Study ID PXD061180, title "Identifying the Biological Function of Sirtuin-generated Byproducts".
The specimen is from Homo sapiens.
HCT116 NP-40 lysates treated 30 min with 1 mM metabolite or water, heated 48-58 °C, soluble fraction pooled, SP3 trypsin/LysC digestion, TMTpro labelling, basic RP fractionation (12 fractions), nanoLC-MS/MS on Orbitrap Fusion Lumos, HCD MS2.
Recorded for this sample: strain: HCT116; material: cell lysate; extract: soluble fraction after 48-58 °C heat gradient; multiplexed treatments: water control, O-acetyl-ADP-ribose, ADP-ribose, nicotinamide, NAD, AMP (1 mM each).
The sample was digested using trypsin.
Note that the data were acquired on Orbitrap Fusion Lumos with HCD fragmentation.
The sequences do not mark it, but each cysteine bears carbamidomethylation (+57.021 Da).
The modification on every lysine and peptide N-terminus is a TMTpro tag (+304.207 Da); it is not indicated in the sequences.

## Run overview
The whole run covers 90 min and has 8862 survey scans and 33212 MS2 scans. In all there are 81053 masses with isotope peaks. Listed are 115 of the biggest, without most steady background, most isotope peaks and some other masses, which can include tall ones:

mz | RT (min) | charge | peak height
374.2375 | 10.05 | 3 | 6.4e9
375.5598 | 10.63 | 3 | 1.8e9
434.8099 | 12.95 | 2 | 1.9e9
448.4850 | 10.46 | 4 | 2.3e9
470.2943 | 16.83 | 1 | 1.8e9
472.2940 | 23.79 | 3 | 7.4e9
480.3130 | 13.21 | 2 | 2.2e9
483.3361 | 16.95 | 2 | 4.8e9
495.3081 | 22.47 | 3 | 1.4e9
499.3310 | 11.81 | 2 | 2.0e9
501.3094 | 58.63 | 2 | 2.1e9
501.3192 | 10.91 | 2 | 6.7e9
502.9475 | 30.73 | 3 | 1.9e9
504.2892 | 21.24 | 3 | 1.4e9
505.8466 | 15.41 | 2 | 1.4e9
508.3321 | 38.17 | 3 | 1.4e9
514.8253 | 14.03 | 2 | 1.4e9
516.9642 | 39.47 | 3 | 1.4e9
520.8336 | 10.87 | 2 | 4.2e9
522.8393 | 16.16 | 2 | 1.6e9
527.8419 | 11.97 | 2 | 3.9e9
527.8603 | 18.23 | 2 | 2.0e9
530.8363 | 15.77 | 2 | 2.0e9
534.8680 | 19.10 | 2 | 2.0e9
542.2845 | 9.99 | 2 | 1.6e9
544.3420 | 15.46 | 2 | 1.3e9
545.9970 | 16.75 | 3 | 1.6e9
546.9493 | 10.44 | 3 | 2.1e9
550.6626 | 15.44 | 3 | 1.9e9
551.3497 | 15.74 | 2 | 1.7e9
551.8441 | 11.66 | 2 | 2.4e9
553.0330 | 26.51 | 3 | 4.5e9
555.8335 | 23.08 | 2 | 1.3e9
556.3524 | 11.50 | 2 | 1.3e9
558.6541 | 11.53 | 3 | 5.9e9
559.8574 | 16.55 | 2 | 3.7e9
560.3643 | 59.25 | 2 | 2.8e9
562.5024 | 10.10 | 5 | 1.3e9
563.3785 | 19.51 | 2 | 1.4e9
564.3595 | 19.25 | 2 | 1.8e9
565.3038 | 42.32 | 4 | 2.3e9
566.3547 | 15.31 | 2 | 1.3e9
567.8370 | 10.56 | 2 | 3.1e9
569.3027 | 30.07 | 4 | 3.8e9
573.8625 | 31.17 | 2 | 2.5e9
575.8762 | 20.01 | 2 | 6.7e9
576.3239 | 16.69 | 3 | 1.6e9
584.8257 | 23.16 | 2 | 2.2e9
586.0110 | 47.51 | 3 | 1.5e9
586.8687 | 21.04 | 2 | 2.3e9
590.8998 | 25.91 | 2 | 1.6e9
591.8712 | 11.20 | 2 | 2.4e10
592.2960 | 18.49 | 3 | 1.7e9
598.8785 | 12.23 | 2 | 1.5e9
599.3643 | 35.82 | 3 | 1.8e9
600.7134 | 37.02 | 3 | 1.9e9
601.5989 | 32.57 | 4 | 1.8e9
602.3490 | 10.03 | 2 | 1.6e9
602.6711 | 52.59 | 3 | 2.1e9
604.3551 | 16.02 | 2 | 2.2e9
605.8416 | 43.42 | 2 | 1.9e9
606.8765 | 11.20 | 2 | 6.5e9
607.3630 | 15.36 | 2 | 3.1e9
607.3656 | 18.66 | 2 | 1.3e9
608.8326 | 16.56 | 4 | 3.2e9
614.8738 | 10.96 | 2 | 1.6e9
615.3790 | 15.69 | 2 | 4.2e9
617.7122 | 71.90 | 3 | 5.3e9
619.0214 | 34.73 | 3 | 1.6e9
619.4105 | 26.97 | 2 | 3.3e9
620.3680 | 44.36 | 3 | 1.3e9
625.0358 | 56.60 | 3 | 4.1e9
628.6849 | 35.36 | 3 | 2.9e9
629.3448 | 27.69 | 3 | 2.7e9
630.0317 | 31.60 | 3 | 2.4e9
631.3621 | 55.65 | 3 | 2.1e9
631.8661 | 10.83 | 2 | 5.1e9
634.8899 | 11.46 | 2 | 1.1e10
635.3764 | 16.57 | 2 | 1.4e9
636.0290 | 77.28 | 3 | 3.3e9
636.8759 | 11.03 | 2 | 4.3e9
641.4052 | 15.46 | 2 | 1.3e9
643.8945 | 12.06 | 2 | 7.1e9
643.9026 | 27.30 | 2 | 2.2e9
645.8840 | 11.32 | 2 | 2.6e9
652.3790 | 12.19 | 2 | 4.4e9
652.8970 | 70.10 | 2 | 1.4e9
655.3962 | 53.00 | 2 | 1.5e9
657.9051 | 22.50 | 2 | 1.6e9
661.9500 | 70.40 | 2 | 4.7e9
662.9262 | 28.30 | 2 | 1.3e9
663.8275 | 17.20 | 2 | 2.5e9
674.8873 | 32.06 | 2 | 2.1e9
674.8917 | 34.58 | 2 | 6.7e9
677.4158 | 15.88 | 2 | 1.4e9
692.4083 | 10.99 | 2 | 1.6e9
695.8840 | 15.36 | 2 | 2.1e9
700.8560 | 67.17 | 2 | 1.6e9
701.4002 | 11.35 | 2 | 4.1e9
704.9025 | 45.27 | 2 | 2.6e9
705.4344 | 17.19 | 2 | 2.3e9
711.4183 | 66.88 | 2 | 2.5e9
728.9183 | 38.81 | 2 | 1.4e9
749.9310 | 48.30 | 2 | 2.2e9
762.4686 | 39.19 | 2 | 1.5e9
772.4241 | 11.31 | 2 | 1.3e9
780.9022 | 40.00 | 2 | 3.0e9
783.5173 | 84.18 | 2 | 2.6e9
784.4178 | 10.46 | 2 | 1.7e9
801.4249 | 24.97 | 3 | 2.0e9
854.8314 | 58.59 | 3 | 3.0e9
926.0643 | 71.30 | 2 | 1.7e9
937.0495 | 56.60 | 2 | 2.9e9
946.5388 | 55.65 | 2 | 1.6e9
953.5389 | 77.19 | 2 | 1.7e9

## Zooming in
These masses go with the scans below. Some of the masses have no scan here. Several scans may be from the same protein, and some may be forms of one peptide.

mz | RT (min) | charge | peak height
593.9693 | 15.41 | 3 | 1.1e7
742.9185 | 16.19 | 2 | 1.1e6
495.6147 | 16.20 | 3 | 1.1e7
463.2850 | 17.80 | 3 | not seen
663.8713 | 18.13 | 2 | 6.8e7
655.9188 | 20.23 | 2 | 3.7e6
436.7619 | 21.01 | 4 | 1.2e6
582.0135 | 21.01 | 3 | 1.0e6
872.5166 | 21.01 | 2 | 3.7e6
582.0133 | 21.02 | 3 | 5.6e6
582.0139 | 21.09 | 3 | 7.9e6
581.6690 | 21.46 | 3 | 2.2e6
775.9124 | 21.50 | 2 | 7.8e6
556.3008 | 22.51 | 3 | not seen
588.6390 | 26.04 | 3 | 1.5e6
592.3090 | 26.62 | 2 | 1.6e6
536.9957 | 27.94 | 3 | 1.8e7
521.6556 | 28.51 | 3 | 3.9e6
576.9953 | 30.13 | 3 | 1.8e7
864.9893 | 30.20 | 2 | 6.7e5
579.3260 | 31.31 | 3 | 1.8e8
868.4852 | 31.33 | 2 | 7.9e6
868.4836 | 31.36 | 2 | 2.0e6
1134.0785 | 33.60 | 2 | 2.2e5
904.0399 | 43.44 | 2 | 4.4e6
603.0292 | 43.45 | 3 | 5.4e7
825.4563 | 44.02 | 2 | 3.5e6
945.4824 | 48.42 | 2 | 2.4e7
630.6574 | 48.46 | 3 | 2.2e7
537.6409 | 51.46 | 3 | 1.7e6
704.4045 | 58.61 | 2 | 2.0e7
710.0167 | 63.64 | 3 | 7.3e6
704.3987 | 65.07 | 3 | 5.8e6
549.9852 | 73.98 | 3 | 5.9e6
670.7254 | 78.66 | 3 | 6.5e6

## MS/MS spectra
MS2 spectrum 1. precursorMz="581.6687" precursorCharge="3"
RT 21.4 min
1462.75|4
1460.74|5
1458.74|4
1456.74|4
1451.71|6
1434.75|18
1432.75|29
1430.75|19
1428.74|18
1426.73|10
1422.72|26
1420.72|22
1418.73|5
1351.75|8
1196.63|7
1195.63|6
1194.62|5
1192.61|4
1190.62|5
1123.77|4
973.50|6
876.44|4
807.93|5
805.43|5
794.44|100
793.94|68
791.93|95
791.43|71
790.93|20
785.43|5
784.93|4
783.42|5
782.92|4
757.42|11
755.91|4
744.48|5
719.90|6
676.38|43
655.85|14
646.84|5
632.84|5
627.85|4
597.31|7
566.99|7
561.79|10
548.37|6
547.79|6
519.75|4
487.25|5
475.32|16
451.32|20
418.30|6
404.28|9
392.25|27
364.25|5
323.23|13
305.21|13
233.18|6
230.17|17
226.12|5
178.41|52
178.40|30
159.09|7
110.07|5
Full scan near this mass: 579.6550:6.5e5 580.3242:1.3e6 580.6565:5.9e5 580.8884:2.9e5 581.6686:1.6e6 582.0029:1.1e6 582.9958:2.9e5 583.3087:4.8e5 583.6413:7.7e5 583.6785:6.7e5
Peaks accounted for: 305.21 -> intact tag; 364.25 -> a1; 392.25 -> b1; 451.32 -> y1; 627.85 -> y9(2+); 676.38 -> y10(2+); 1351.75 -> y10
Call: SPPGQVTEAVK + a sodium ion in place of a proton (+21.982 Da) (site open)
Estimated confidence: very low, 25%
Other possibilities: none
From: Aldo-keto reductase family 1 member B1 (AKR1B1, P15121), if the peptide is right

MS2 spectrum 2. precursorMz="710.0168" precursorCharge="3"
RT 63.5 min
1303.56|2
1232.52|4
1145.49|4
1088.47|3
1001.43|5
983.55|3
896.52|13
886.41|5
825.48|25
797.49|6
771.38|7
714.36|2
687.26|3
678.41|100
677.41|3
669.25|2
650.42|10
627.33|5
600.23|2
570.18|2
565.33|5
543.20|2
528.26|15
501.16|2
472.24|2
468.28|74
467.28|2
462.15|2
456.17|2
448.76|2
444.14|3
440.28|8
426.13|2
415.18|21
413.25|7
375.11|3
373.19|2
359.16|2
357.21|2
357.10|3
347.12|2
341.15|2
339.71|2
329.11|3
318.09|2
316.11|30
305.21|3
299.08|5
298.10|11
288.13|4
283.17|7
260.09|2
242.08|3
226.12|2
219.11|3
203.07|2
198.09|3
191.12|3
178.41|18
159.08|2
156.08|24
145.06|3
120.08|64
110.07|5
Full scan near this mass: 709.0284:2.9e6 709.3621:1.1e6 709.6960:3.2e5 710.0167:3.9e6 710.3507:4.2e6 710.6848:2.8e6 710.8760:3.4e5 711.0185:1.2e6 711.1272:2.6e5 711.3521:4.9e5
Peaks accounted for: 110.07 -> imm H; 120.08 -> imm F; 145.06 -> int. SG; 156.08 -> y1; 159.08 -> int. AS; 191.12 -> int. FA-28; 203.07 -> int. SD; 219.11 -> int. FA; 242.08 -> int. GSD-18; 260.09 -> int. GSD; 298.10 -> y2-18; 305.21 -> intact tag; 316.11 -> y2; 318.09 -> int. SDD; 347.12 -> int. SGSD; 357.21 -> int. GSVI; 359.16 -> int. DGSV; 373.19 -> int. IVC; 375.11 -> int. GSDD; 415.18 -> y3; 440.28 -> a1; 468.28 -> b1; 528.26 -> y4; 565.33 -> b2; 627.33 -> y5; 650.42 -> a3; 678.41 -> b3; 714.36 -> y6; 771.38 -> y7; 797.49 -> a4; 825.48 -> b4; 886.41 -> y8; 896.52 -> b5; 983.55 -> b6; 1001.43 -> y9; 1088.47 -> y10; 1145.49 -> y11; 1232.52 -> y12; 1303.56 -> y13
Call: YPLFASGSDDGSVIVCH
Estimated confidence: very high, 99%
Other possibilities: none
From: Ribosome biogenesis protein BOP1 (BOP1, Q14137)

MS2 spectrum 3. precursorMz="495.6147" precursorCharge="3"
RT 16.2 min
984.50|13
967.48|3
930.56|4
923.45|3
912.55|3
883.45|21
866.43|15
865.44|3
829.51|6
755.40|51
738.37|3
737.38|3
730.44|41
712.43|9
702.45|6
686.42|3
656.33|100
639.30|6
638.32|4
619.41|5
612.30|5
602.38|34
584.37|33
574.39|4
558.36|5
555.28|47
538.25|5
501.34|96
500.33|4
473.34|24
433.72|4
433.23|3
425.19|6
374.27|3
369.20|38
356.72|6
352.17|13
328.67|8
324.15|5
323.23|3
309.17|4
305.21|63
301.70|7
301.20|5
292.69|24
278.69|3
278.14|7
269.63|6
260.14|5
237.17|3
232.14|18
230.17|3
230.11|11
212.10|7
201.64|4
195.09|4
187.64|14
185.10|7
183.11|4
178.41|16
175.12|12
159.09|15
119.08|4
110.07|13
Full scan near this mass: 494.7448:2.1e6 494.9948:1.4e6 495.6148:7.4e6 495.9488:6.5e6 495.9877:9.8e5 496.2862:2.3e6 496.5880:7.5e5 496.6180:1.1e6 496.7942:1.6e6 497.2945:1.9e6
Peaks accounted for: 110.07 -> imm H; 159.09 -> imm W; 175.12 -> y1; 185.10 -> y3(2+); 195.09 -> int. HG; 212.10 -> int. TQ-18; 230.11 -> int. TQ; 232.14 -> y2; 269.63 -> y4-17(2+); 278.14 -> y4(2+); 305.21 -> intact tag; 324.15 -> int. WH; 328.67 -> y5(2+); 352.17 -> y3-17; 369.20 -> y3; 374.27 -> a1; 425.19 -> int. TWH; 433.23 -> y7-18(2+); 433.72 -> y7-17(2+); 473.34 -> a2; 501.34 -> b2; 538.25 -> y4-17; 555.28 -> y4; 574.39 -> a3; 584.37 -> b3-18; 602.38 -> b3; 638.32 -> y5-18; 639.30 -> y5-17; 656.33 -> y5; 702.45 -> a4; 712.43 -> b4-18; 730.44 -> b4; 737.38 -> y6-18; 738.37 -> y6-17; 755.40 -> y6; 829.51 -> b5; 865.44 -> y7-18; 866.43 -> y7-17; 883.45 -> y7; 912.55 -> b6-18; 930.56 -> b6; 967.48 -> y8-17; 984.50 -> y8
Call: PVTQVTWHGR
Estimated confidence: very high, 99%
Other possibilities: none
From: Ribosome biogenesis protein BOP1 (BOP1, Q14137)

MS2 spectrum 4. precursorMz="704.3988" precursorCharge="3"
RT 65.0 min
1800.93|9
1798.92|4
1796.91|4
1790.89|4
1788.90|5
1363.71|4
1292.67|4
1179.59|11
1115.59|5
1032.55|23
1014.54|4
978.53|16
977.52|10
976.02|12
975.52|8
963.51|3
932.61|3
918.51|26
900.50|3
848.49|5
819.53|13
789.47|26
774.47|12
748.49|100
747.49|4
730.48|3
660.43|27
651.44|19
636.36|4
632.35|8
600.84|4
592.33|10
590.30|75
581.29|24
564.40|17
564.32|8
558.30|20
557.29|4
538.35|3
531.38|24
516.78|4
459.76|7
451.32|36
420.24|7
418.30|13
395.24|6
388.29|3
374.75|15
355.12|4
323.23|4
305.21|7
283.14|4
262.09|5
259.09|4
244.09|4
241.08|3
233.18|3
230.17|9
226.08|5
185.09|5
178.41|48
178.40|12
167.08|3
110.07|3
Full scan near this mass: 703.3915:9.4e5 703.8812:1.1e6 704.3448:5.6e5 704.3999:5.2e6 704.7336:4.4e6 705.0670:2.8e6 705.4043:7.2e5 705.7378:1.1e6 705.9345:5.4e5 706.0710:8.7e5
Peaks accounted for: 167.08 -> int. PS-18; 185.09 -> int. PS; 226.08 -> int. EN-18; 241.08 -> int. EE-18; 244.09 -> int. EN; 259.09 -> int. EE; 262.09 -> int. NM(+15.99); 305.21 -> intact tag; 374.75 -> y4(2+); 418.30 -> b1; 451.32 -> y1; 531.38 -> b2; 564.40 -> y2; 651.44 -> y3; 660.43 -> b3; 730.48 -> y4-18; 748.49 -> y4; 789.47 -> b4; 819.53 -> y5; 900.50 -> b5-18; 918.51 -> b5; 932.61 -> y6; 1014.54 -> b6-18; 1032.55 -> b6; 1115.59 -> b7-64; 1179.59 -> b7; 1292.67 -> b8; 1363.71 -> b9
Call: LIEEENM(+15.99)LAPSLK
Estimated confidence: very high, 99%
Other possibilities: none
From: Gamma-tubulin complex component 4 (TUBGCP4, Q9UGJ1)

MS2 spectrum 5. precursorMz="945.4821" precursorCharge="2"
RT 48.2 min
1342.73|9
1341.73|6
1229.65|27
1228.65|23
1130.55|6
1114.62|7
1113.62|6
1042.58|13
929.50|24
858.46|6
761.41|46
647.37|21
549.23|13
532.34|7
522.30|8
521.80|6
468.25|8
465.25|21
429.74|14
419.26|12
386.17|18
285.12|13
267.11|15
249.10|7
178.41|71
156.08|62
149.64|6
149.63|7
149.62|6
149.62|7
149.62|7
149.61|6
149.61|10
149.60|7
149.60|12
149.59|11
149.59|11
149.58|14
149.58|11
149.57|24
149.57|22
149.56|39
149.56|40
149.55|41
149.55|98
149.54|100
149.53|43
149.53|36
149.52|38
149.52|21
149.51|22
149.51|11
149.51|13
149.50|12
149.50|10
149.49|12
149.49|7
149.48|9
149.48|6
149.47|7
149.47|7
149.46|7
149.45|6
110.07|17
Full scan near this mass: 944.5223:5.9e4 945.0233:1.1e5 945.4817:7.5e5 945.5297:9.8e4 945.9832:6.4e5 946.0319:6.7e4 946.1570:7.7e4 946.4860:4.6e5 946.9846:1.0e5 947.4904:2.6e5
Peaks accounted for: 110.07 -> imm H; 156.08 -> y1; 267.11 -> y2-18; 285.12 -> y2; 386.17 -> y3; 419.26 -> b1; 468.25 -> int. PALAD; 532.34 -> b2; 549.23 -> y4; 647.37 -> b3; 761.41 -> b4; 858.46 -> b5; 929.50 -> b6; 1042.58 -> b7; 1113.62 -> b8; 1114.62 -> b8 13C; 1228.65 -> b9; 1229.65 -> b9 13C; 1341.73 -> b10; 1342.73 -> b10 13C
Call: NIDNPALADIYTEH
Estimated confidence: very high, 99%
Other possibilities: none
From: WD repeat-containing protein 1 (WDR1, O75083)

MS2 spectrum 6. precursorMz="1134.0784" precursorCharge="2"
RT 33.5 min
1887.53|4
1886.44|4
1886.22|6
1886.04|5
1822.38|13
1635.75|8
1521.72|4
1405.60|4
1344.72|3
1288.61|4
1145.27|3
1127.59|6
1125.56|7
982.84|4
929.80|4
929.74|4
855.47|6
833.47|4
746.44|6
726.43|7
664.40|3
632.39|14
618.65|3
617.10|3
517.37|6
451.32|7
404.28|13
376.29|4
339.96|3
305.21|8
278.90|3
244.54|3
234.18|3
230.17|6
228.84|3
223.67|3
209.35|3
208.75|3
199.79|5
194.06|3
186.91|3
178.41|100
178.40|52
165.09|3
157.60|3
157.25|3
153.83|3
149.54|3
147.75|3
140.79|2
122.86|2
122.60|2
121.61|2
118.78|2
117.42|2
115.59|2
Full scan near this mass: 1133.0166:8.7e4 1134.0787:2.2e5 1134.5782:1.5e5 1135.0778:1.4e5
Peaks accounted for: 305.21 -> intact tag; 376.29 -> a1; 404.28 -> b1; 451.32 -> y1; 517.37 -> b2; 632.39 -> b3; 726.43 -> y4; 746.44 -> b4; 833.47 -> b5; 855.47 -> y5; 1125.56 -> parent-17(2+); 1127.59 -> y8; 1521.72 -> y11; 1635.75 -> y12
Call: VLDNSFCSGQESSTK
Estimated confidence: very high, 99%
Other possibilities: none
From: Retroelement silencing factor 1 (RESF1, Q9HCM1)

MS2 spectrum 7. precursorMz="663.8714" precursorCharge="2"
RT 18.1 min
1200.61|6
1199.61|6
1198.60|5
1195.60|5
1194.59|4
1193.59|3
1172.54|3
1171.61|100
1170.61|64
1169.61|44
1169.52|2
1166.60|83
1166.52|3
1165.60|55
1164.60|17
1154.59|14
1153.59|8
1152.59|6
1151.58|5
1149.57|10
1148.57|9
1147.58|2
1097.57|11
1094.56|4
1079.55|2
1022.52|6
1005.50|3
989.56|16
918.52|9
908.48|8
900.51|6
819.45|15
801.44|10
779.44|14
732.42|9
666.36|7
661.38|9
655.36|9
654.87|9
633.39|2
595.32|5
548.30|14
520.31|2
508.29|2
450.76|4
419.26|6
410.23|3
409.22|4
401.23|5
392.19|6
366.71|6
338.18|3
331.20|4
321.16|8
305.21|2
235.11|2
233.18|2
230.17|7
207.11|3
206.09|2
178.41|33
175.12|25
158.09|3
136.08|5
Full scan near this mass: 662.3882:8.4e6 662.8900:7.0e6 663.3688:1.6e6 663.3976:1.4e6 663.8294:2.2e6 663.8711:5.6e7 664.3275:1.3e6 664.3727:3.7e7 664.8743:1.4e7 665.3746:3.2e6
Peaks accounted for: 136.08 -> imm Y; 158.09 -> y1-17; 175.12 -> y1; 305.21 -> intact tag; 321.16 -> y2-17; 338.18 -> y2; 392.19 -> y3-17; 409.22 -> y3; 419.26 -> b1; 508.29 -> y4; 520.31 -> a2; 548.30 -> b2; 595.32 -> y5; 633.39 -> a3; 654.87 -> parent-18(2+); 655.36 -> parent-17(2+); 661.38 -> b3; 666.36 -> y6; 732.42 -> b4; 779.44 -> y7; 801.44 -> b5-18; 819.45 -> b5; 900.51 -> b6-18; 908.48 -> y8; 918.52 -> b6; 989.56 -> b7
Call: NEIASVAYR
Estimated confidence: very high, 99%
Other possibilities: none
From: Eukaryotic translation initiation factor 3 subunit D (EIF3D, O15371)

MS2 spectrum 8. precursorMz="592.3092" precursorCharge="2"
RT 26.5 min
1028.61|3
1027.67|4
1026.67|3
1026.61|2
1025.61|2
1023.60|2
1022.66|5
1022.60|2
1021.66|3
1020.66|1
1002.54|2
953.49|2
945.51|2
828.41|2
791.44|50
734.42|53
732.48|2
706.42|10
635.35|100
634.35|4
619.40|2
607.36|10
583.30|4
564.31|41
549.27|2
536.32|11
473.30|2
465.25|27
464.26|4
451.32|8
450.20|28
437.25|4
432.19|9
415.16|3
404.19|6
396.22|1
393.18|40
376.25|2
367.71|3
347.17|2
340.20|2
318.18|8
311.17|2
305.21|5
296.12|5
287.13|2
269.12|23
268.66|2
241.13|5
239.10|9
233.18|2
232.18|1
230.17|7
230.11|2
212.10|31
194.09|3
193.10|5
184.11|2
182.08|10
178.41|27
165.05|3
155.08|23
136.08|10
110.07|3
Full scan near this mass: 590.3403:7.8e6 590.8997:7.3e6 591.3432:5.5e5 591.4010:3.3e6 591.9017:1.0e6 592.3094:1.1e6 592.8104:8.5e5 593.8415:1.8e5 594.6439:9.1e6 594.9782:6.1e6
Peaks accounted for: 136.08 -> imm Y; 155.08 -> int. GP; 182.08 -> y1; 212.10 -> int. GPG; 239.10 -> y2; 269.12 -> int. GPGG; 296.12 -> y3; 305.21 -> intact tag; 311.17 -> int. VGPG; 393.18 -> y4; 437.25 -> a1; 450.20 -> y5; 465.25 -> b1; 536.32 -> a2; 549.27 -> y6; 564.31 -> b2; 583.30 -> parent-18(2+); 607.36 -> a3; 635.35 -> b3; 706.42 -> a4; 734.42 -> b4; 791.44 -> b5; 945.51 -> b7; 1002.54 -> b8
Call: CVAVGPGGY
Estimated confidence: very high, 99%
Other possibilities: none
From: WD repeat-containing protein 1 (WDR1, O75083)

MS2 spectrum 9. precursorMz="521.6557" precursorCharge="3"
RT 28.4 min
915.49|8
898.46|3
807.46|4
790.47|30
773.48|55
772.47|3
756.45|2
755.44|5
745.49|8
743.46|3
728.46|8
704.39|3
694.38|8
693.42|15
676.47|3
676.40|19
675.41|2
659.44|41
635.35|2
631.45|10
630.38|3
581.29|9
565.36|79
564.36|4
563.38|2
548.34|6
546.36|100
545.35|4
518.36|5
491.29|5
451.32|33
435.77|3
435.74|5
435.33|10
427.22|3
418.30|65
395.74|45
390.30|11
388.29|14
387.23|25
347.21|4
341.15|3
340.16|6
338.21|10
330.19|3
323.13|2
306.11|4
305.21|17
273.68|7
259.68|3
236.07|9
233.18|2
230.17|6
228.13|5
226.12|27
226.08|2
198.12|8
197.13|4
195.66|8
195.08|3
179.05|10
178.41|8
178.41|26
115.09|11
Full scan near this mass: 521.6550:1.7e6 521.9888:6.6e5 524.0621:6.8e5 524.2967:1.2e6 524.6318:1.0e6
Peaks accounted for: 198.12 -> int. PQ-28; 226.12 -> int. PQ; 228.13 -> int. IN; 305.21 -> intact tag; 340.16 -> int. NPQ; 347.21 -> y3(2+); 387.23 -> y4-17(2+); 390.30 -> a1; 395.74 -> y4(2+); 418.30 -> b1; 451.32 -> y1; 518.36 -> a2; 546.36 -> b2; 548.34 -> y2-17; 565.36 -> y2; 631.45 -> a3; 659.44 -> b3; 675.41 -> y3-18; 676.40 -> y3-17; 693.42 -> y3; 745.49 -> a4; 756.45 -> b4-17; 773.48 -> b4; 790.47 -> y4
Call: IQINPQNK
Estimated confidence: very high, 99%
Other possibilities: none
From: Dolichyl-diphosphooligosaccharide--protein glycosyltransferase subunit DAD1 (DAD1, P61803)

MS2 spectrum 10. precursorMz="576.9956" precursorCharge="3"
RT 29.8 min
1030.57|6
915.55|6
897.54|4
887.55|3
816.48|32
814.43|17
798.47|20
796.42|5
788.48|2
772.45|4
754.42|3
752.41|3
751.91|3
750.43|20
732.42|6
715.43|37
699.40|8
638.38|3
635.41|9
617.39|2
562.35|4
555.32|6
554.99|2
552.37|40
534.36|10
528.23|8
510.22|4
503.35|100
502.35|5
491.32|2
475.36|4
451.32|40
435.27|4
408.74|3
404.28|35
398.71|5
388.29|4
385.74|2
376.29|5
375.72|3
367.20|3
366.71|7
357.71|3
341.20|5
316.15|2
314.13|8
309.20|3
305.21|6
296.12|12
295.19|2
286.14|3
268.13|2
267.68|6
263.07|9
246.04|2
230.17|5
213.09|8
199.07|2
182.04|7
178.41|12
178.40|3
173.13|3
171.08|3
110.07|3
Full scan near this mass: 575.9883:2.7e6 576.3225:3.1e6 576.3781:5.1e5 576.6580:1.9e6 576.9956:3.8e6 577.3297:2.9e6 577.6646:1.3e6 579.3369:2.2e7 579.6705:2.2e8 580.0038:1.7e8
Peaks accounted for: 213.09 -> int. PD; 263.07 -> int. DM(+15.99); 267.68 -> y2-18(2+); 296.12 -> int. PDT-18; 305.21 -> intact tag; 314.13 -> int. PDT; 316.15 -> int. DTV; 341.20 -> y3-18(2+); 376.29 -> a1; 398.71 -> y4-18(2+); 404.28 -> b1; 451.32 -> y1; 475.36 -> a2; 503.35 -> b2; 528.23 -> int. PDTVD; 534.36 -> y2-18; 552.37 -> y2; 635.41 -> y3-64; 699.40 -> y3; 715.43 -> b4; 750.43 -> y4-64; 788.48 -> a5; 796.42 -> y4-18; 798.47 -> b5-18; 814.43 -> y4; 816.48 -> b5; 887.55 -> a6; 897.54 -> b6-18; 915.55 -> b6; 1030.57 -> b7
Call: VVPDTVDM(+15.99)TK
Estimated confidence: very high, 99%
Other possibilities: none
From: Ubiquitin-conjugating enzyme E2 Z (UBE2Z, Q9H832)

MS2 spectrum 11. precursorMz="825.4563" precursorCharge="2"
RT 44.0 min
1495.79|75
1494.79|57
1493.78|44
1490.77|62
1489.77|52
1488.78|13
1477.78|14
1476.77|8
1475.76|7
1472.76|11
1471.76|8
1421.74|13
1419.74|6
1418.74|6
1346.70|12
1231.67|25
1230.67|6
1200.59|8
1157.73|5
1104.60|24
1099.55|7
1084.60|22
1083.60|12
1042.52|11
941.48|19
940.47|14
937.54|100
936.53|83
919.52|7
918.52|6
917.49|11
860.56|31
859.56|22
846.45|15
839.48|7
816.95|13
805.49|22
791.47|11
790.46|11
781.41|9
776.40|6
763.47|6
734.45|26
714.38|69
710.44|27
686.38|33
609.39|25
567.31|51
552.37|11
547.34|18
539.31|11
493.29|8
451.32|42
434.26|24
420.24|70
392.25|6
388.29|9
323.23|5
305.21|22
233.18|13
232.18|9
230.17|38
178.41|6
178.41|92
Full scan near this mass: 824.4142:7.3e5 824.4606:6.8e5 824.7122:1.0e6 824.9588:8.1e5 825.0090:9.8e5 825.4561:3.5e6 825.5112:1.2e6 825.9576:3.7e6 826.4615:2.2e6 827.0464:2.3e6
Peaks accounted for: 305.21 -> intact tag; 392.25 -> a1; 420.24 -> b1; 451.32 -> y1; 539.31 -> a2; 552.37 -> y2; 567.31 -> b2; 609.39 -> y3; 686.38 -> a3; 710.44 -> y4; 714.38 -> b3; 839.48 -> y5; 918.52 -> y6-18; 936.53 -> y6; 940.47 -> b5; 1083.60 -> y7; 1230.67 -> y8
Call: DFFPETGTK
Estimated confidence: very high, 99%
Other possibilities: none
From: Tyrosine--tRNA ligase, mitochondrial (YARS2, Q9Y2Z4)

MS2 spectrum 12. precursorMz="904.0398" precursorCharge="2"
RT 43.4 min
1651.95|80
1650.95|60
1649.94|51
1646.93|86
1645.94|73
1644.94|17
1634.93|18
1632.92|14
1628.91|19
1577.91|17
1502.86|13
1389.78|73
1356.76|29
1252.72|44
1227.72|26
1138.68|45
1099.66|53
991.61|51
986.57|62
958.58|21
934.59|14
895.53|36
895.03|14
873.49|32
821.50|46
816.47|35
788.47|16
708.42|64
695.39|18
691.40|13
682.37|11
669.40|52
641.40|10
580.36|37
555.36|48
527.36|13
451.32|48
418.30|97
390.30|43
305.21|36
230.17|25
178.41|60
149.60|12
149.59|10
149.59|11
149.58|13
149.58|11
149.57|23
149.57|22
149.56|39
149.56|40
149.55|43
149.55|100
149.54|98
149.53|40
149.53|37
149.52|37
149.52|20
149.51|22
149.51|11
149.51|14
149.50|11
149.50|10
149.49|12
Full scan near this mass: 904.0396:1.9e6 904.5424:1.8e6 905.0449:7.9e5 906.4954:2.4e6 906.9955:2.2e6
Peaks accounted for: 305.21 -> intact tag; 390.30 -> a1; 418.30 -> b1; 451.32 -> y1; 527.36 -> a2; 555.36 -> b2; 580.36 -> y2; 641.40 -> a3; 669.40 -> b3; 691.40 -> y3-17; 695.39 -> y9(2+); 708.42 -> y3; 788.47 -> a4; 816.47 -> b4; 821.50 -> y4; 873.49 -> b5; 895.03 -> parent-18(2+); 895.53 -> parent-17(2+); 934.59 -> y5; 958.58 -> a6; 986.57 -> b6; 991.61 -> y6; 1099.66 -> b7; 1138.68 -> y7; 1227.72 -> b8; 1252.72 -> y8; 1356.76 -> b9; 1389.78 -> y9
Call: IHNFGLIQEK
Estimated confidence: very high, 99%
Other possibilities: none
From: Very long-chain specific acyl-CoA dehydrogenase, mitochondrial (ACADVL, P49748)

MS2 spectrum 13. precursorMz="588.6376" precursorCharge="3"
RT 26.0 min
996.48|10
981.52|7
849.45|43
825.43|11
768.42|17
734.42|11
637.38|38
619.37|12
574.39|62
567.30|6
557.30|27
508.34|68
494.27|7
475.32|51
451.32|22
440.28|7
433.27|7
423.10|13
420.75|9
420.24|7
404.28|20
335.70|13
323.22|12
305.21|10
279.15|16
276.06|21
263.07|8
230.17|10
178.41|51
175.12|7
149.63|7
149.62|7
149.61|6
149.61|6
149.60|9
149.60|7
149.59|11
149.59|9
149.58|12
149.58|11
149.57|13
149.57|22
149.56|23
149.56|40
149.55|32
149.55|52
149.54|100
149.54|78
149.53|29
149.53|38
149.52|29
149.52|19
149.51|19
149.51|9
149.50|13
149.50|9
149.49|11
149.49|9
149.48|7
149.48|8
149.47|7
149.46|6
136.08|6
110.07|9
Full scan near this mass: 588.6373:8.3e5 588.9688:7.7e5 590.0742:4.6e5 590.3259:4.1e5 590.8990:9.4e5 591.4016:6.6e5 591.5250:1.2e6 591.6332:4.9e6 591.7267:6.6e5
Peaks accounted for: 305.21 -> intact tag; 404.28 -> b1; 423.10 -> int. CDM(+15.99); 451.32 -> y1; 475.32 -> b2; 508.34 -> y2; 567.30 -> parent-64(3+); 574.39 -> b3; 619.37 -> y3-18; 637.38 -> y3; 734.42 -> b4; 768.42 -> y4; 849.45 -> b5; 996.48 -> b6
Call: VAVCDM(+15.99)MEGK
Estimated confidence: very high, 99%
Other possibilities: none
From: Ubiquitin-conjugating enzyme E2 Z (UBE2Z, Q9H832)

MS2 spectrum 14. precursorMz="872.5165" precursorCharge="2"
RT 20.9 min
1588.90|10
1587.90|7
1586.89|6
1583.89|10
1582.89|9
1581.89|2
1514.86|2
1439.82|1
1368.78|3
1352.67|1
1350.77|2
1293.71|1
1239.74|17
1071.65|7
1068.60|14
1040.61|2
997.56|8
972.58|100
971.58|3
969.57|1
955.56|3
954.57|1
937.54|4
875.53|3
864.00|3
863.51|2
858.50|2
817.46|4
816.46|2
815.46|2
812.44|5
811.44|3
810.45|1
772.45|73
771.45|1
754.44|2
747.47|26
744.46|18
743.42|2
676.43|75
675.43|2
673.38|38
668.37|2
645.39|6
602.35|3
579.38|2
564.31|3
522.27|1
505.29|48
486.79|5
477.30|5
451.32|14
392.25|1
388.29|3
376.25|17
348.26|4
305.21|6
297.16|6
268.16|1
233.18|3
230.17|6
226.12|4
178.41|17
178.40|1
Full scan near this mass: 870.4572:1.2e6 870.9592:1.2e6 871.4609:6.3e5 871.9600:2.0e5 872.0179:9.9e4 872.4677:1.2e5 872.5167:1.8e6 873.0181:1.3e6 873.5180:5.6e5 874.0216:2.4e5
Peaks accounted for: 226.12 -> int. PQ; 268.16 -> int. PAV; 297.16 -> int. PQA; 305.21 -> intact tag; 348.26 -> a1; 376.25 -> b1; 451.32 -> y1; 477.30 -> a2; 486.79 -> y6(2+); 505.29 -> b2; 522.27 -> int. PQAPQ; 564.31 -> int. PAVPQA; 579.38 -> y2; 602.35 -> b3; 645.39 -> a4; 673.38 -> b4; 676.43 -> y3; 744.46 -> a5; 747.47 -> y4; 754.44 -> b5-18; 772.45 -> b5; 858.50 -> y5-17; 863.51 -> parent-18(2+); 864.00 -> parent-17(2+); 875.53 -> y5; 955.56 -> y6-17; 969.57 -> a7; 972.58 -> y6; 997.56 -> b7; 1040.61 -> a8; 1068.60 -> b8; 1071.65 -> y7; 1239.74 -> y9; 1293.71 -> b10; 1350.77 -> y10-18; 1368.78 -> y10
Call: AEPAVPQAPQK
Estimated confidence: very high, 99%
Other possibilities: none
From: Myosin light chain 6B (MYL6B, P14649)

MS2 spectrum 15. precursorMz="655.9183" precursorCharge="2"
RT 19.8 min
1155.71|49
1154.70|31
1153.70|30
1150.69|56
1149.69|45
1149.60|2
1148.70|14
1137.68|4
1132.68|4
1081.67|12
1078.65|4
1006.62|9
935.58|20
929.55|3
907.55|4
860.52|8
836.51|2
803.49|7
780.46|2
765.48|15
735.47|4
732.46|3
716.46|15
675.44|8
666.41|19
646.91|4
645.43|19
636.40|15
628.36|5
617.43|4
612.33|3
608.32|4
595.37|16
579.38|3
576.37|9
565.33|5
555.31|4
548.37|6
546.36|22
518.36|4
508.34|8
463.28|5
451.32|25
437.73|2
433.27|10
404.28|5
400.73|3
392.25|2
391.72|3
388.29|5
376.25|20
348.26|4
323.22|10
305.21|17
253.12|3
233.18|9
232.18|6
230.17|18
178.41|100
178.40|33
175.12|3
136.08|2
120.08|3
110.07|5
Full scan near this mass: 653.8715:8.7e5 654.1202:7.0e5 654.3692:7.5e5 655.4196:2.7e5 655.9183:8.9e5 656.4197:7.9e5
Peaks accounted for: 305.21 -> intact tag; 348.26 -> a1; 376.25 -> b1; 433.27 -> b2; 451.32 -> y1; 508.34 -> y2; 518.36 -> a3; 546.36 -> b3; 595.37 -> y3; 617.43 -> a4; 645.43 -> b4; 646.91 -> parent-18(2+); 666.41 -> y4; 716.46 -> b5; 765.48 -> y5; 803.49 -> b6; 860.52 -> b7; 935.58 -> y7
Call: AGLVASGK
Estimated confidence: very high, 99%
Other possibilities: none
From: G protein-regulated inducer of neurite outgrowth 1 (GPRIN1, Q7Z2K8)

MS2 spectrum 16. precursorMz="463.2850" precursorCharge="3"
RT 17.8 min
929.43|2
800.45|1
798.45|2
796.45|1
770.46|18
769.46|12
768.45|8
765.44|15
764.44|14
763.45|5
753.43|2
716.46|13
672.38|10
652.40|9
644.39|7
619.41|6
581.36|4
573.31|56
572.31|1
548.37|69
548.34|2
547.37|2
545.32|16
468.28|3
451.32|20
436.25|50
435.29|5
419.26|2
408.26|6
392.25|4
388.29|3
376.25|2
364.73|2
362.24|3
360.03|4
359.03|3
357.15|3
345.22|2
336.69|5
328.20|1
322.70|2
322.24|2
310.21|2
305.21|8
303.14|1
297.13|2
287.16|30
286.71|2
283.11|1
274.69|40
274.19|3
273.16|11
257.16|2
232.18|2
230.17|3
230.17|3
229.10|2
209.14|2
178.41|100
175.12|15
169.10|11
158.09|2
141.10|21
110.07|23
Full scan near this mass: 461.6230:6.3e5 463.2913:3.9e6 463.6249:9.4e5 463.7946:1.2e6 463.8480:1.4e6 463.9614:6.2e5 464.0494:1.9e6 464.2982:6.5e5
Peaks accounted for: 110.07 -> imm H; 141.10 -> int. PA-28; 169.10 -> int. PA; 274.69 -> y2(2+); 287.16 -> b2(2+); 305.21 -> intact tag; 310.21 -> y3(2+); 336.69 -> b3(2+); 408.26 -> a1; 436.25 -> b1; 451.32 -> y1; 545.32 -> a2; 548.37 -> y2; 573.31 -> b2; 619.41 -> y3; 644.39 -> a3; 672.38 -> b3; 716.46 -> y4
Call: MHVPAPK
Estimated confidence: high, 95%
Other possibilities: none
From: Ribosome biogenesis protein BOP1 (BOP1, Q14137)

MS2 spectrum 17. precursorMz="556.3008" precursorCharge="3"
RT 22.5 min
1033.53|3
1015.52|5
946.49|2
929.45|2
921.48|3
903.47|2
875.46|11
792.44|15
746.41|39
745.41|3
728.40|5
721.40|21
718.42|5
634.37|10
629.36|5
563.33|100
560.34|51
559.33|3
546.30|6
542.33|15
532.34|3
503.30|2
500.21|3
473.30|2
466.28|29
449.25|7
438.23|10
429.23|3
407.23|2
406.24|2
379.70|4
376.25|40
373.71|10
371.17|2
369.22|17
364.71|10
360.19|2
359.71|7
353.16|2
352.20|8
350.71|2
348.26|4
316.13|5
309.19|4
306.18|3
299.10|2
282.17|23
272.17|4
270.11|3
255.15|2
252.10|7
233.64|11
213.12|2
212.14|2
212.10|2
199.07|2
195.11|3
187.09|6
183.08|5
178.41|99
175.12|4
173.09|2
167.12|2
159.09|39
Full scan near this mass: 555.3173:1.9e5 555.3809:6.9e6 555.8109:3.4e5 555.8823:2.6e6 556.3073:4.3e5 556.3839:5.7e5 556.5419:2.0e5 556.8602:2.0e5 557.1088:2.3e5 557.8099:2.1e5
Peaks accounted for: 159.09 -> imm W; 167.12 -> int. PP-28; 175.12 -> y1; 195.11 -> int. PP; 233.64 -> y4(2+); 255.15 -> y2-17; 272.17 -> y2; 282.17 -> y5(2+); 316.13 -> int. WE; 348.26 -> a1; 352.20 -> y3-17; 353.16 -> int. PSW-18; 369.22 -> y3; 371.17 -> int. PSW; 376.25 -> b1; 449.25 -> y4-17; 466.28 -> y4; 473.30 -> b2; 500.21 -> int. PSWE; 532.34 -> a3; 542.33 -> b3-18; 546.30 -> y5-17; 560.34 -> b3; 563.33 -> y5; 634.37 -> y6; 718.42 -> a4; 721.40 -> y7; 728.40 -> b4-18; 746.41 -> b4; 792.44 -> y8; 875.46 -> b5; 903.47 -> y9-18; 921.48 -> y9; 946.49 -> b6; 1015.52 -> b7-18; 1033.53 -> b7
Call: APSWEASAPPPPR
Estimated confidence: very high, 99%
Other possibilities: none
From: G protein-regulated inducer of neurite outgrowth 1 (GPRIN1, Q7Z2K8)

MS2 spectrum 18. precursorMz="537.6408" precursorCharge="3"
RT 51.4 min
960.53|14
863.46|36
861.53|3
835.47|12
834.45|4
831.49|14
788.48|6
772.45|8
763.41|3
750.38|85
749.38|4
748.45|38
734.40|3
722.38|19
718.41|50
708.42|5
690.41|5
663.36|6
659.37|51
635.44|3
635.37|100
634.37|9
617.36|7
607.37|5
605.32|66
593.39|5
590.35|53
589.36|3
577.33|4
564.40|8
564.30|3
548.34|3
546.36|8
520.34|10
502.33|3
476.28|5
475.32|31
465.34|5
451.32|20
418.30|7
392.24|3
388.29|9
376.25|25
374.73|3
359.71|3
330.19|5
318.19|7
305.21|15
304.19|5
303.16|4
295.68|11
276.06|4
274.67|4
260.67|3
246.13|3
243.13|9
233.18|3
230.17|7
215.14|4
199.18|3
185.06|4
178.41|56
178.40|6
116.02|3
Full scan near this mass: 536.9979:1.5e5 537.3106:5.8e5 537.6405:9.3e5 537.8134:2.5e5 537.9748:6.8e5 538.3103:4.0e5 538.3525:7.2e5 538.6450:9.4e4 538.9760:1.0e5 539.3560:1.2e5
Peaks accounted for: 185.06 -> int. DS(-18.01); 260.67 -> y2(2+); 276.06 -> int. DC; 305.21 -> intact tag; 318.19 -> y3(2+); 374.73 -> y4(2+); 376.25 -> b1; 451.32 -> y1; 475.32 -> b2; 502.33 -> y2-18; 520.34 -> y2; 590.35 -> b3; 617.36 -> y3-18; 635.37 -> y3; 722.38 -> a4; 748.45 -> y4; 750.38 -> b4; 835.47 -> a5; 861.53 -> y5; 863.46 -> b5
Call: AVDCLLDS(-18.01)K
Estimated confidence: high, 85%
Other possibilities: none
From: Translocation protein SEC62 (SEC62, Q99442)

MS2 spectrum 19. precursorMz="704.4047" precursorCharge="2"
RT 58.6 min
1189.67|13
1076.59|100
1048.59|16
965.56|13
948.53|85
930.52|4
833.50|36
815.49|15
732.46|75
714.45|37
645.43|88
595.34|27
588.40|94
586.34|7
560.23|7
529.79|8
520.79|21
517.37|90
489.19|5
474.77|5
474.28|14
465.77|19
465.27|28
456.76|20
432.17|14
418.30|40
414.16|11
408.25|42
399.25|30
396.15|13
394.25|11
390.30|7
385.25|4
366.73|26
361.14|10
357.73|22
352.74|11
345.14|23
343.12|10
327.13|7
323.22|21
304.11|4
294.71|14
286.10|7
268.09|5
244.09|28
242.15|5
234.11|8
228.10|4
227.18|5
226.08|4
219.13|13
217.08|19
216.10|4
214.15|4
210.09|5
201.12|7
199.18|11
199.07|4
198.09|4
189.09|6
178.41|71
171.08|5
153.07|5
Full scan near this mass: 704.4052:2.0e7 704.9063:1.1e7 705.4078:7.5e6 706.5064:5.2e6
Peaks accounted for: 171.08 -> int. ST-18; 189.09 -> int. ST; 198.09 -> int. AGS-18; 199.07 -> int. TD-18; 199.18 -> int. LL-28; 201.12 -> y2-18; 214.15 -> int. QL-28; 216.10 -> int. AGS; 217.08 -> int. TD; 219.13 -> y2; 227.18 -> int. LL; 242.15 -> int. QL; 244.09 -> int. DQ; 286.10 -> int. STD-18; 304.11 -> int. STD; 327.13 -> int. TDQ-18; 345.14 -> int. TDQ; 361.14 -> int. GSTD; 390.30 -> a1; 418.30 -> b1; 432.17 -> int. STDQ; 517.37 -> b2; 588.40 -> b3; 645.43 -> b4; 714.45 -> b5-18; 732.46 -> b5; 815.49 -> b6-18; 833.50 -> b6; 930.52 -> b7-18; 948.53 -> b7; 1048.59 -> a8; 1076.59 -> b8; 1189.67 -> b9
Call: LVAGSTDQLLS
Estimated confidence: very high, 99%
Other possibilities: none
From: Ribosome biogenesis protein BOP1 (BOP1, Q14137)

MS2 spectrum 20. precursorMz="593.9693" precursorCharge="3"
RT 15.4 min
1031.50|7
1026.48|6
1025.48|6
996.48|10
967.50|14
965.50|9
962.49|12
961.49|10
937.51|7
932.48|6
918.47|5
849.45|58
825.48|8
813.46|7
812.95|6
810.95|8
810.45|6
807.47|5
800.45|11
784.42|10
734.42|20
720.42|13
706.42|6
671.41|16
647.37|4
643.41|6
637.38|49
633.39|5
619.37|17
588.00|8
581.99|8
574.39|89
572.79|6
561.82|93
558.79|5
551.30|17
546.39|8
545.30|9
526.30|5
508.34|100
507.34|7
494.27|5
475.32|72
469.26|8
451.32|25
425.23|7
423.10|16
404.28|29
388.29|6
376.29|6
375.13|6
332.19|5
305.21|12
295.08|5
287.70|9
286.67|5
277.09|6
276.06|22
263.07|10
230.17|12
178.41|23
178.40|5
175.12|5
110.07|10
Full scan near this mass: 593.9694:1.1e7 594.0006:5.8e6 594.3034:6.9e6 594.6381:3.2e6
Compared with scan 13, the neutral mass is about 16.00 Da heavier. Shared peaks include that scan's b2, b3, b4, b5, b6, y1, y2 and y3. Moved by the same mass: that scan's y4 to 784.42.
Peaks accounted for: 263.07 -> int. DM(+15.99); 276.06 -> int. CD; 277.09 -> int. M(+15.99)E; 295.08 -> int. M(+15.99)M(+15.99); 305.21 -> intact tag; 375.13 -> int. VCD; 376.29 -> a1; 404.28 -> b1; 423.10 -> int. CDM(+15.99); 451.32 -> y1; 475.32 -> b2; 508.34 -> y2; 546.39 -> a3; 574.39 -> b3; 619.37 -> y3-18; 637.38 -> y3; 706.42 -> a4; 720.42 -> y4-64; 734.42 -> b4; 784.42 -> y4; 849.45 -> b5; 932.48 -> b6-64; 996.48 -> b6
Call: VAVCDM(+15.99)M(+15.99)EGK
Estimated confidence: very high, 99%
Other possibilities: none
From: Ubiquitin-conjugating enzyme E2 Z (UBE2Z, Q9H832)

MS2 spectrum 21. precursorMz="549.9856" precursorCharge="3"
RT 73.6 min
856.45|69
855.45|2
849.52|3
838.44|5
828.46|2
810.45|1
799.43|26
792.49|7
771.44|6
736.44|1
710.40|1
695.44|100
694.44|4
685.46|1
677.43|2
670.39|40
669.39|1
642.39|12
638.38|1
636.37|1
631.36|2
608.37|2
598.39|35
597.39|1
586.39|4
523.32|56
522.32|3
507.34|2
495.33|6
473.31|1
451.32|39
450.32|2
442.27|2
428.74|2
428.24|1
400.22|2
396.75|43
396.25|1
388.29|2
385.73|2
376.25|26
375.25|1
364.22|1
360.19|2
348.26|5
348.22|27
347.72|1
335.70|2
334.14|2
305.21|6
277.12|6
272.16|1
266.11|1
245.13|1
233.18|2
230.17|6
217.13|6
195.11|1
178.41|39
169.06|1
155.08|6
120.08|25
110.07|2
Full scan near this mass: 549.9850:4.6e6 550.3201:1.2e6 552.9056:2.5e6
Peaks accounted for: 120.08 -> imm F; 155.08 -> int. GP; 195.11 -> int. PP; 217.13 -> int. PF-28; 245.13 -> int. PF; 277.12 -> int. FE; 305.21 -> intact tag; 334.14 -> int. FEG; 348.22 -> y3(2+); 348.26 -> a1; 376.25 -> b1; 396.75 -> y4(2+); 451.32 -> y1; 495.33 -> a2; 523.32 -> b2; 598.39 -> y2; 642.39 -> a3; 670.39 -> b3; 677.43 -> y3-18; 695.44 -> y3; 771.44 -> a4; 792.49 -> y4; 799.43 -> b4; 828.46 -> a5; 838.44 -> b5-18; 849.52 -> y5; 856.45 -> b5
Call: AFFEGPPFK
Estimated confidence: very high, 99%
Other possibilities: none
From: WD repeat-containing protein 1 (WDR1, O75083)

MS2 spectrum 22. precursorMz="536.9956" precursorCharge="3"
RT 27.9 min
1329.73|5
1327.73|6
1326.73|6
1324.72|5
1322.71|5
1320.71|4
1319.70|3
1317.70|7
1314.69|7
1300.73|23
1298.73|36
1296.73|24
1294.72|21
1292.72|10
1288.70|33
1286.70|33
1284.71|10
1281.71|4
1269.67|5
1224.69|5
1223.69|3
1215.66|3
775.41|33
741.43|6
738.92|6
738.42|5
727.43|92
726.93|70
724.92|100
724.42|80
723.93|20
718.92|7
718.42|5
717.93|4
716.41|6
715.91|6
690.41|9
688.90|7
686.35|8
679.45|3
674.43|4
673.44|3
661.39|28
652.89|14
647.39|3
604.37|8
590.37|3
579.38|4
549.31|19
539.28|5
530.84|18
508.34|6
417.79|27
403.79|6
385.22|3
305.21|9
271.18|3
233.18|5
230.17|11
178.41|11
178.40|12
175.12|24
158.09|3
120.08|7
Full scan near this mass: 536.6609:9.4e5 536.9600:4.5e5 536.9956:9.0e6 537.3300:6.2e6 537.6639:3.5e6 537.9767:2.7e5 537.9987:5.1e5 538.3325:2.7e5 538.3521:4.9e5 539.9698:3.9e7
Peaks accounted for: 120.08 -> imm F; 158.09 -> y1-17; 175.12 -> y1; 271.18 -> y2-17; 305.21 -> intact tag; 385.22 -> y3-17; 417.79 -> b2(2+); 530.84 -> b4(2+); 549.31 -> y4; 604.37 -> b5(2+); 661.39 -> b6(2+); 775.41 -> y6
Call: PKPEFNIR
Estimated confidence: very high, 98%
Other possibilities: none
From: Intracellular hyaluronan-binding protein 4 (HABP4, Q5JVS0)

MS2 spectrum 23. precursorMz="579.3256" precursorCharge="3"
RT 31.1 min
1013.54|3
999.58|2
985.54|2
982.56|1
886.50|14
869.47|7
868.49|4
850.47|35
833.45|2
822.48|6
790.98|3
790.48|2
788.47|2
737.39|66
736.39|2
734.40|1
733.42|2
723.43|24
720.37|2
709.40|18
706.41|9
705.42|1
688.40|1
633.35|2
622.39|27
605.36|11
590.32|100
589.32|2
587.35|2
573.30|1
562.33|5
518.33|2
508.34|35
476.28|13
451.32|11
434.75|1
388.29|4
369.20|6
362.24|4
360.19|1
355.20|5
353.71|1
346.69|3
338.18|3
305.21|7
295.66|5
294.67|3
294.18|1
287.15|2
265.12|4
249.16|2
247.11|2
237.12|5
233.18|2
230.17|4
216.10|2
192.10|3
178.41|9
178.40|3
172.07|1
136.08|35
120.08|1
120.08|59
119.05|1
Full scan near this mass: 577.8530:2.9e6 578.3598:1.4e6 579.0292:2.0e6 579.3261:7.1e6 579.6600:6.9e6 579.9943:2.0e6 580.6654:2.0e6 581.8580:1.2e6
Peaks accounted for: 120.08 -> imm F; 136.08 -> imm Y; 172.07 -> int. NG; 216.10 -> int. TN; 237.12 -> int. YT-28; 247.11 -> int. YT-18; 265.12 -> int. YT; 305.21 -> intact tag; 353.71 -> y4-17(2+); 362.24 -> b1; 434.75 -> y5-18(2+); 451.32 -> y1; 476.28 -> b2; 508.34 -> y2; 562.33 -> a3; 573.30 -> b3-17; 590.32 -> b3; 605.36 -> y3-17; 622.39 -> y3; 705.42 -> y4-18; 706.41 -> y4-17; 709.40 -> a4; 720.37 -> b4-17; 723.43 -> y4; 737.39 -> b4; 822.48 -> a5; 833.45 -> b5-17; 850.47 -> b5; 868.49 -> y5-18; 869.47 -> y5-17; 886.50 -> y5; 982.56 -> y6-17; 985.54 -> a6; 999.58 -> y6; 1013.54 -> b6
Call: GNNFLYTNGK
Estimated confidence: very high, 99%
Other possibilities: none
From: WD repeat-containing protein 1 (WDR1, O75083)

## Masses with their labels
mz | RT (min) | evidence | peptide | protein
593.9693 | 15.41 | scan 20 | VAVCDM(+15.99)M(+15.99)EGK | UBE2Z
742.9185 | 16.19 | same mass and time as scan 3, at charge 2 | PVTQVTWHGR | BOP1
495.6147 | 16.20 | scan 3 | PVTQVTWHGR | BOP1
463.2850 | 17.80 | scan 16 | MHVPAPK | BOP1
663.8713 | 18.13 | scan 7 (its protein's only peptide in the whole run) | NEIASVAYR | EIF3D (rests on one peptide)
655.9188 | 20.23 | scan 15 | AGLVASGK | GPRIN1
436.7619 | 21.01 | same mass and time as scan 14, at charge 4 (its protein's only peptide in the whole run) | AEPAVPQAPQK | MYL6B (rests on one peptide)
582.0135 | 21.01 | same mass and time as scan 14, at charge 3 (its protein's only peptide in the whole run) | AEPAVPQAPQK | MYL6B (rests on one peptide)
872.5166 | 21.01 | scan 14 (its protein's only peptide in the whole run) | AEPAVPQAPQK | MYL6B (rests on one peptide)
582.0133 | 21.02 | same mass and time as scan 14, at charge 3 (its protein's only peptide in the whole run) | AEPAVPQAPQK | MYL6B (rests on one peptide)
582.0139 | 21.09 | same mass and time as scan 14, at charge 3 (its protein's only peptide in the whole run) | AEPAVPQAPQK | MYL6B (rests on one peptide)
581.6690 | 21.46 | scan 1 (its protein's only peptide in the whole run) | SPPGQVTEAVK with a sodium ion in place of a proton (+21.982 Da); the site is not settled (only a guess) | AKR1B1, if the peptide is right (rests on one peptide)
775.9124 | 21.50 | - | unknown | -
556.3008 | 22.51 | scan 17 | APSWEASAPPPPR | GPRIN1
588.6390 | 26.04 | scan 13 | VAVCDM(+15.99)MEGK | UBE2Z
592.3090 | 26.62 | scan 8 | CVAVGPGGY | WDR1
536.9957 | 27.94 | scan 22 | PKPEFNIR | HABP4
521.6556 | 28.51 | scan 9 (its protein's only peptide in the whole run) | IQINPQNK | DAD1 (rests on one peptide)
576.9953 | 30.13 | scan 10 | VVPDTVDM(+15.99)TK | UBE2Z
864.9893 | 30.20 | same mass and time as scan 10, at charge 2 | VVPDTVDM(+15.99)TK | UBE2Z
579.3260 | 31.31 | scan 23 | GNNFLYTNGK | WDR1
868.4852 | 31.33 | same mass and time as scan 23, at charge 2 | GNNFLYTNGK | WDR1
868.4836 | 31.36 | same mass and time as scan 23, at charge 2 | GNNFLYTNGK | WDR1
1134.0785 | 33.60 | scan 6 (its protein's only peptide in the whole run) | VLDNSFCSGQESSTK | RESF1 (rests on one peptide)
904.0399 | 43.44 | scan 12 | IHNFGLIQEK | ACADVL
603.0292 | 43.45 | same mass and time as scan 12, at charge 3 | IHNFGLIQEK | ACADVL
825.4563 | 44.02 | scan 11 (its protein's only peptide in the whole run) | DFFPETGTK | YARS2 (rests on one peptide)
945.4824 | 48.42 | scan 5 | NIDNPALADIYTEH | WDR1
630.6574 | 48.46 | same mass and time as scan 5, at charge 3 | NIDNPALADIYTEH | WDR1
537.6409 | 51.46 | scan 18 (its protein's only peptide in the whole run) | AVDCLLDS(-18.01)K | SEC62 (rests on one peptide)
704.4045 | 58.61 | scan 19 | LVAGSTDQLLS | BOP1
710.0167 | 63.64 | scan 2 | YPLFASGSDDGSVIVCH | BOP1
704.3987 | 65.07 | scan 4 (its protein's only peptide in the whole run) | LIEEENM(+15.99)LAPSLK | TUBGCP4 (rests on one peptide)
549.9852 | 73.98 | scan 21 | AFFEGPPFK | WDR1
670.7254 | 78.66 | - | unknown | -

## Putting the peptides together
- Scans 2, 3, 16 and 19: 4 peptides of Ribosome biogenesis protein BOP1 (BOP1, Q14137). These scans cover residues 298-304, 490-500, 536-545 and 675-691 of its 746 residues.
- Scans 5, 8, 21 and 23: 4 peptides of WD repeat-containing protein 1 (WDR1, O75083). These scans cover residues 29-38, 44-57, 172-180 and 412-420 of its 606 residues.
- Scans 10, 13 and 20: 2 peptides of Ubiquitin-conjugating enzyme E2 Z (UBE2Z, Q9H832). These scans cover residues 121-130 and 251-260 of its 354 residues.
- Scans 15 and 17: 2 peptides of G protein-regulated inducer of neurite outgrowth 1 (GPRIN1, Q7Z2K8). These scans cover residues 527-534 and 797-809 of its 1008 residues.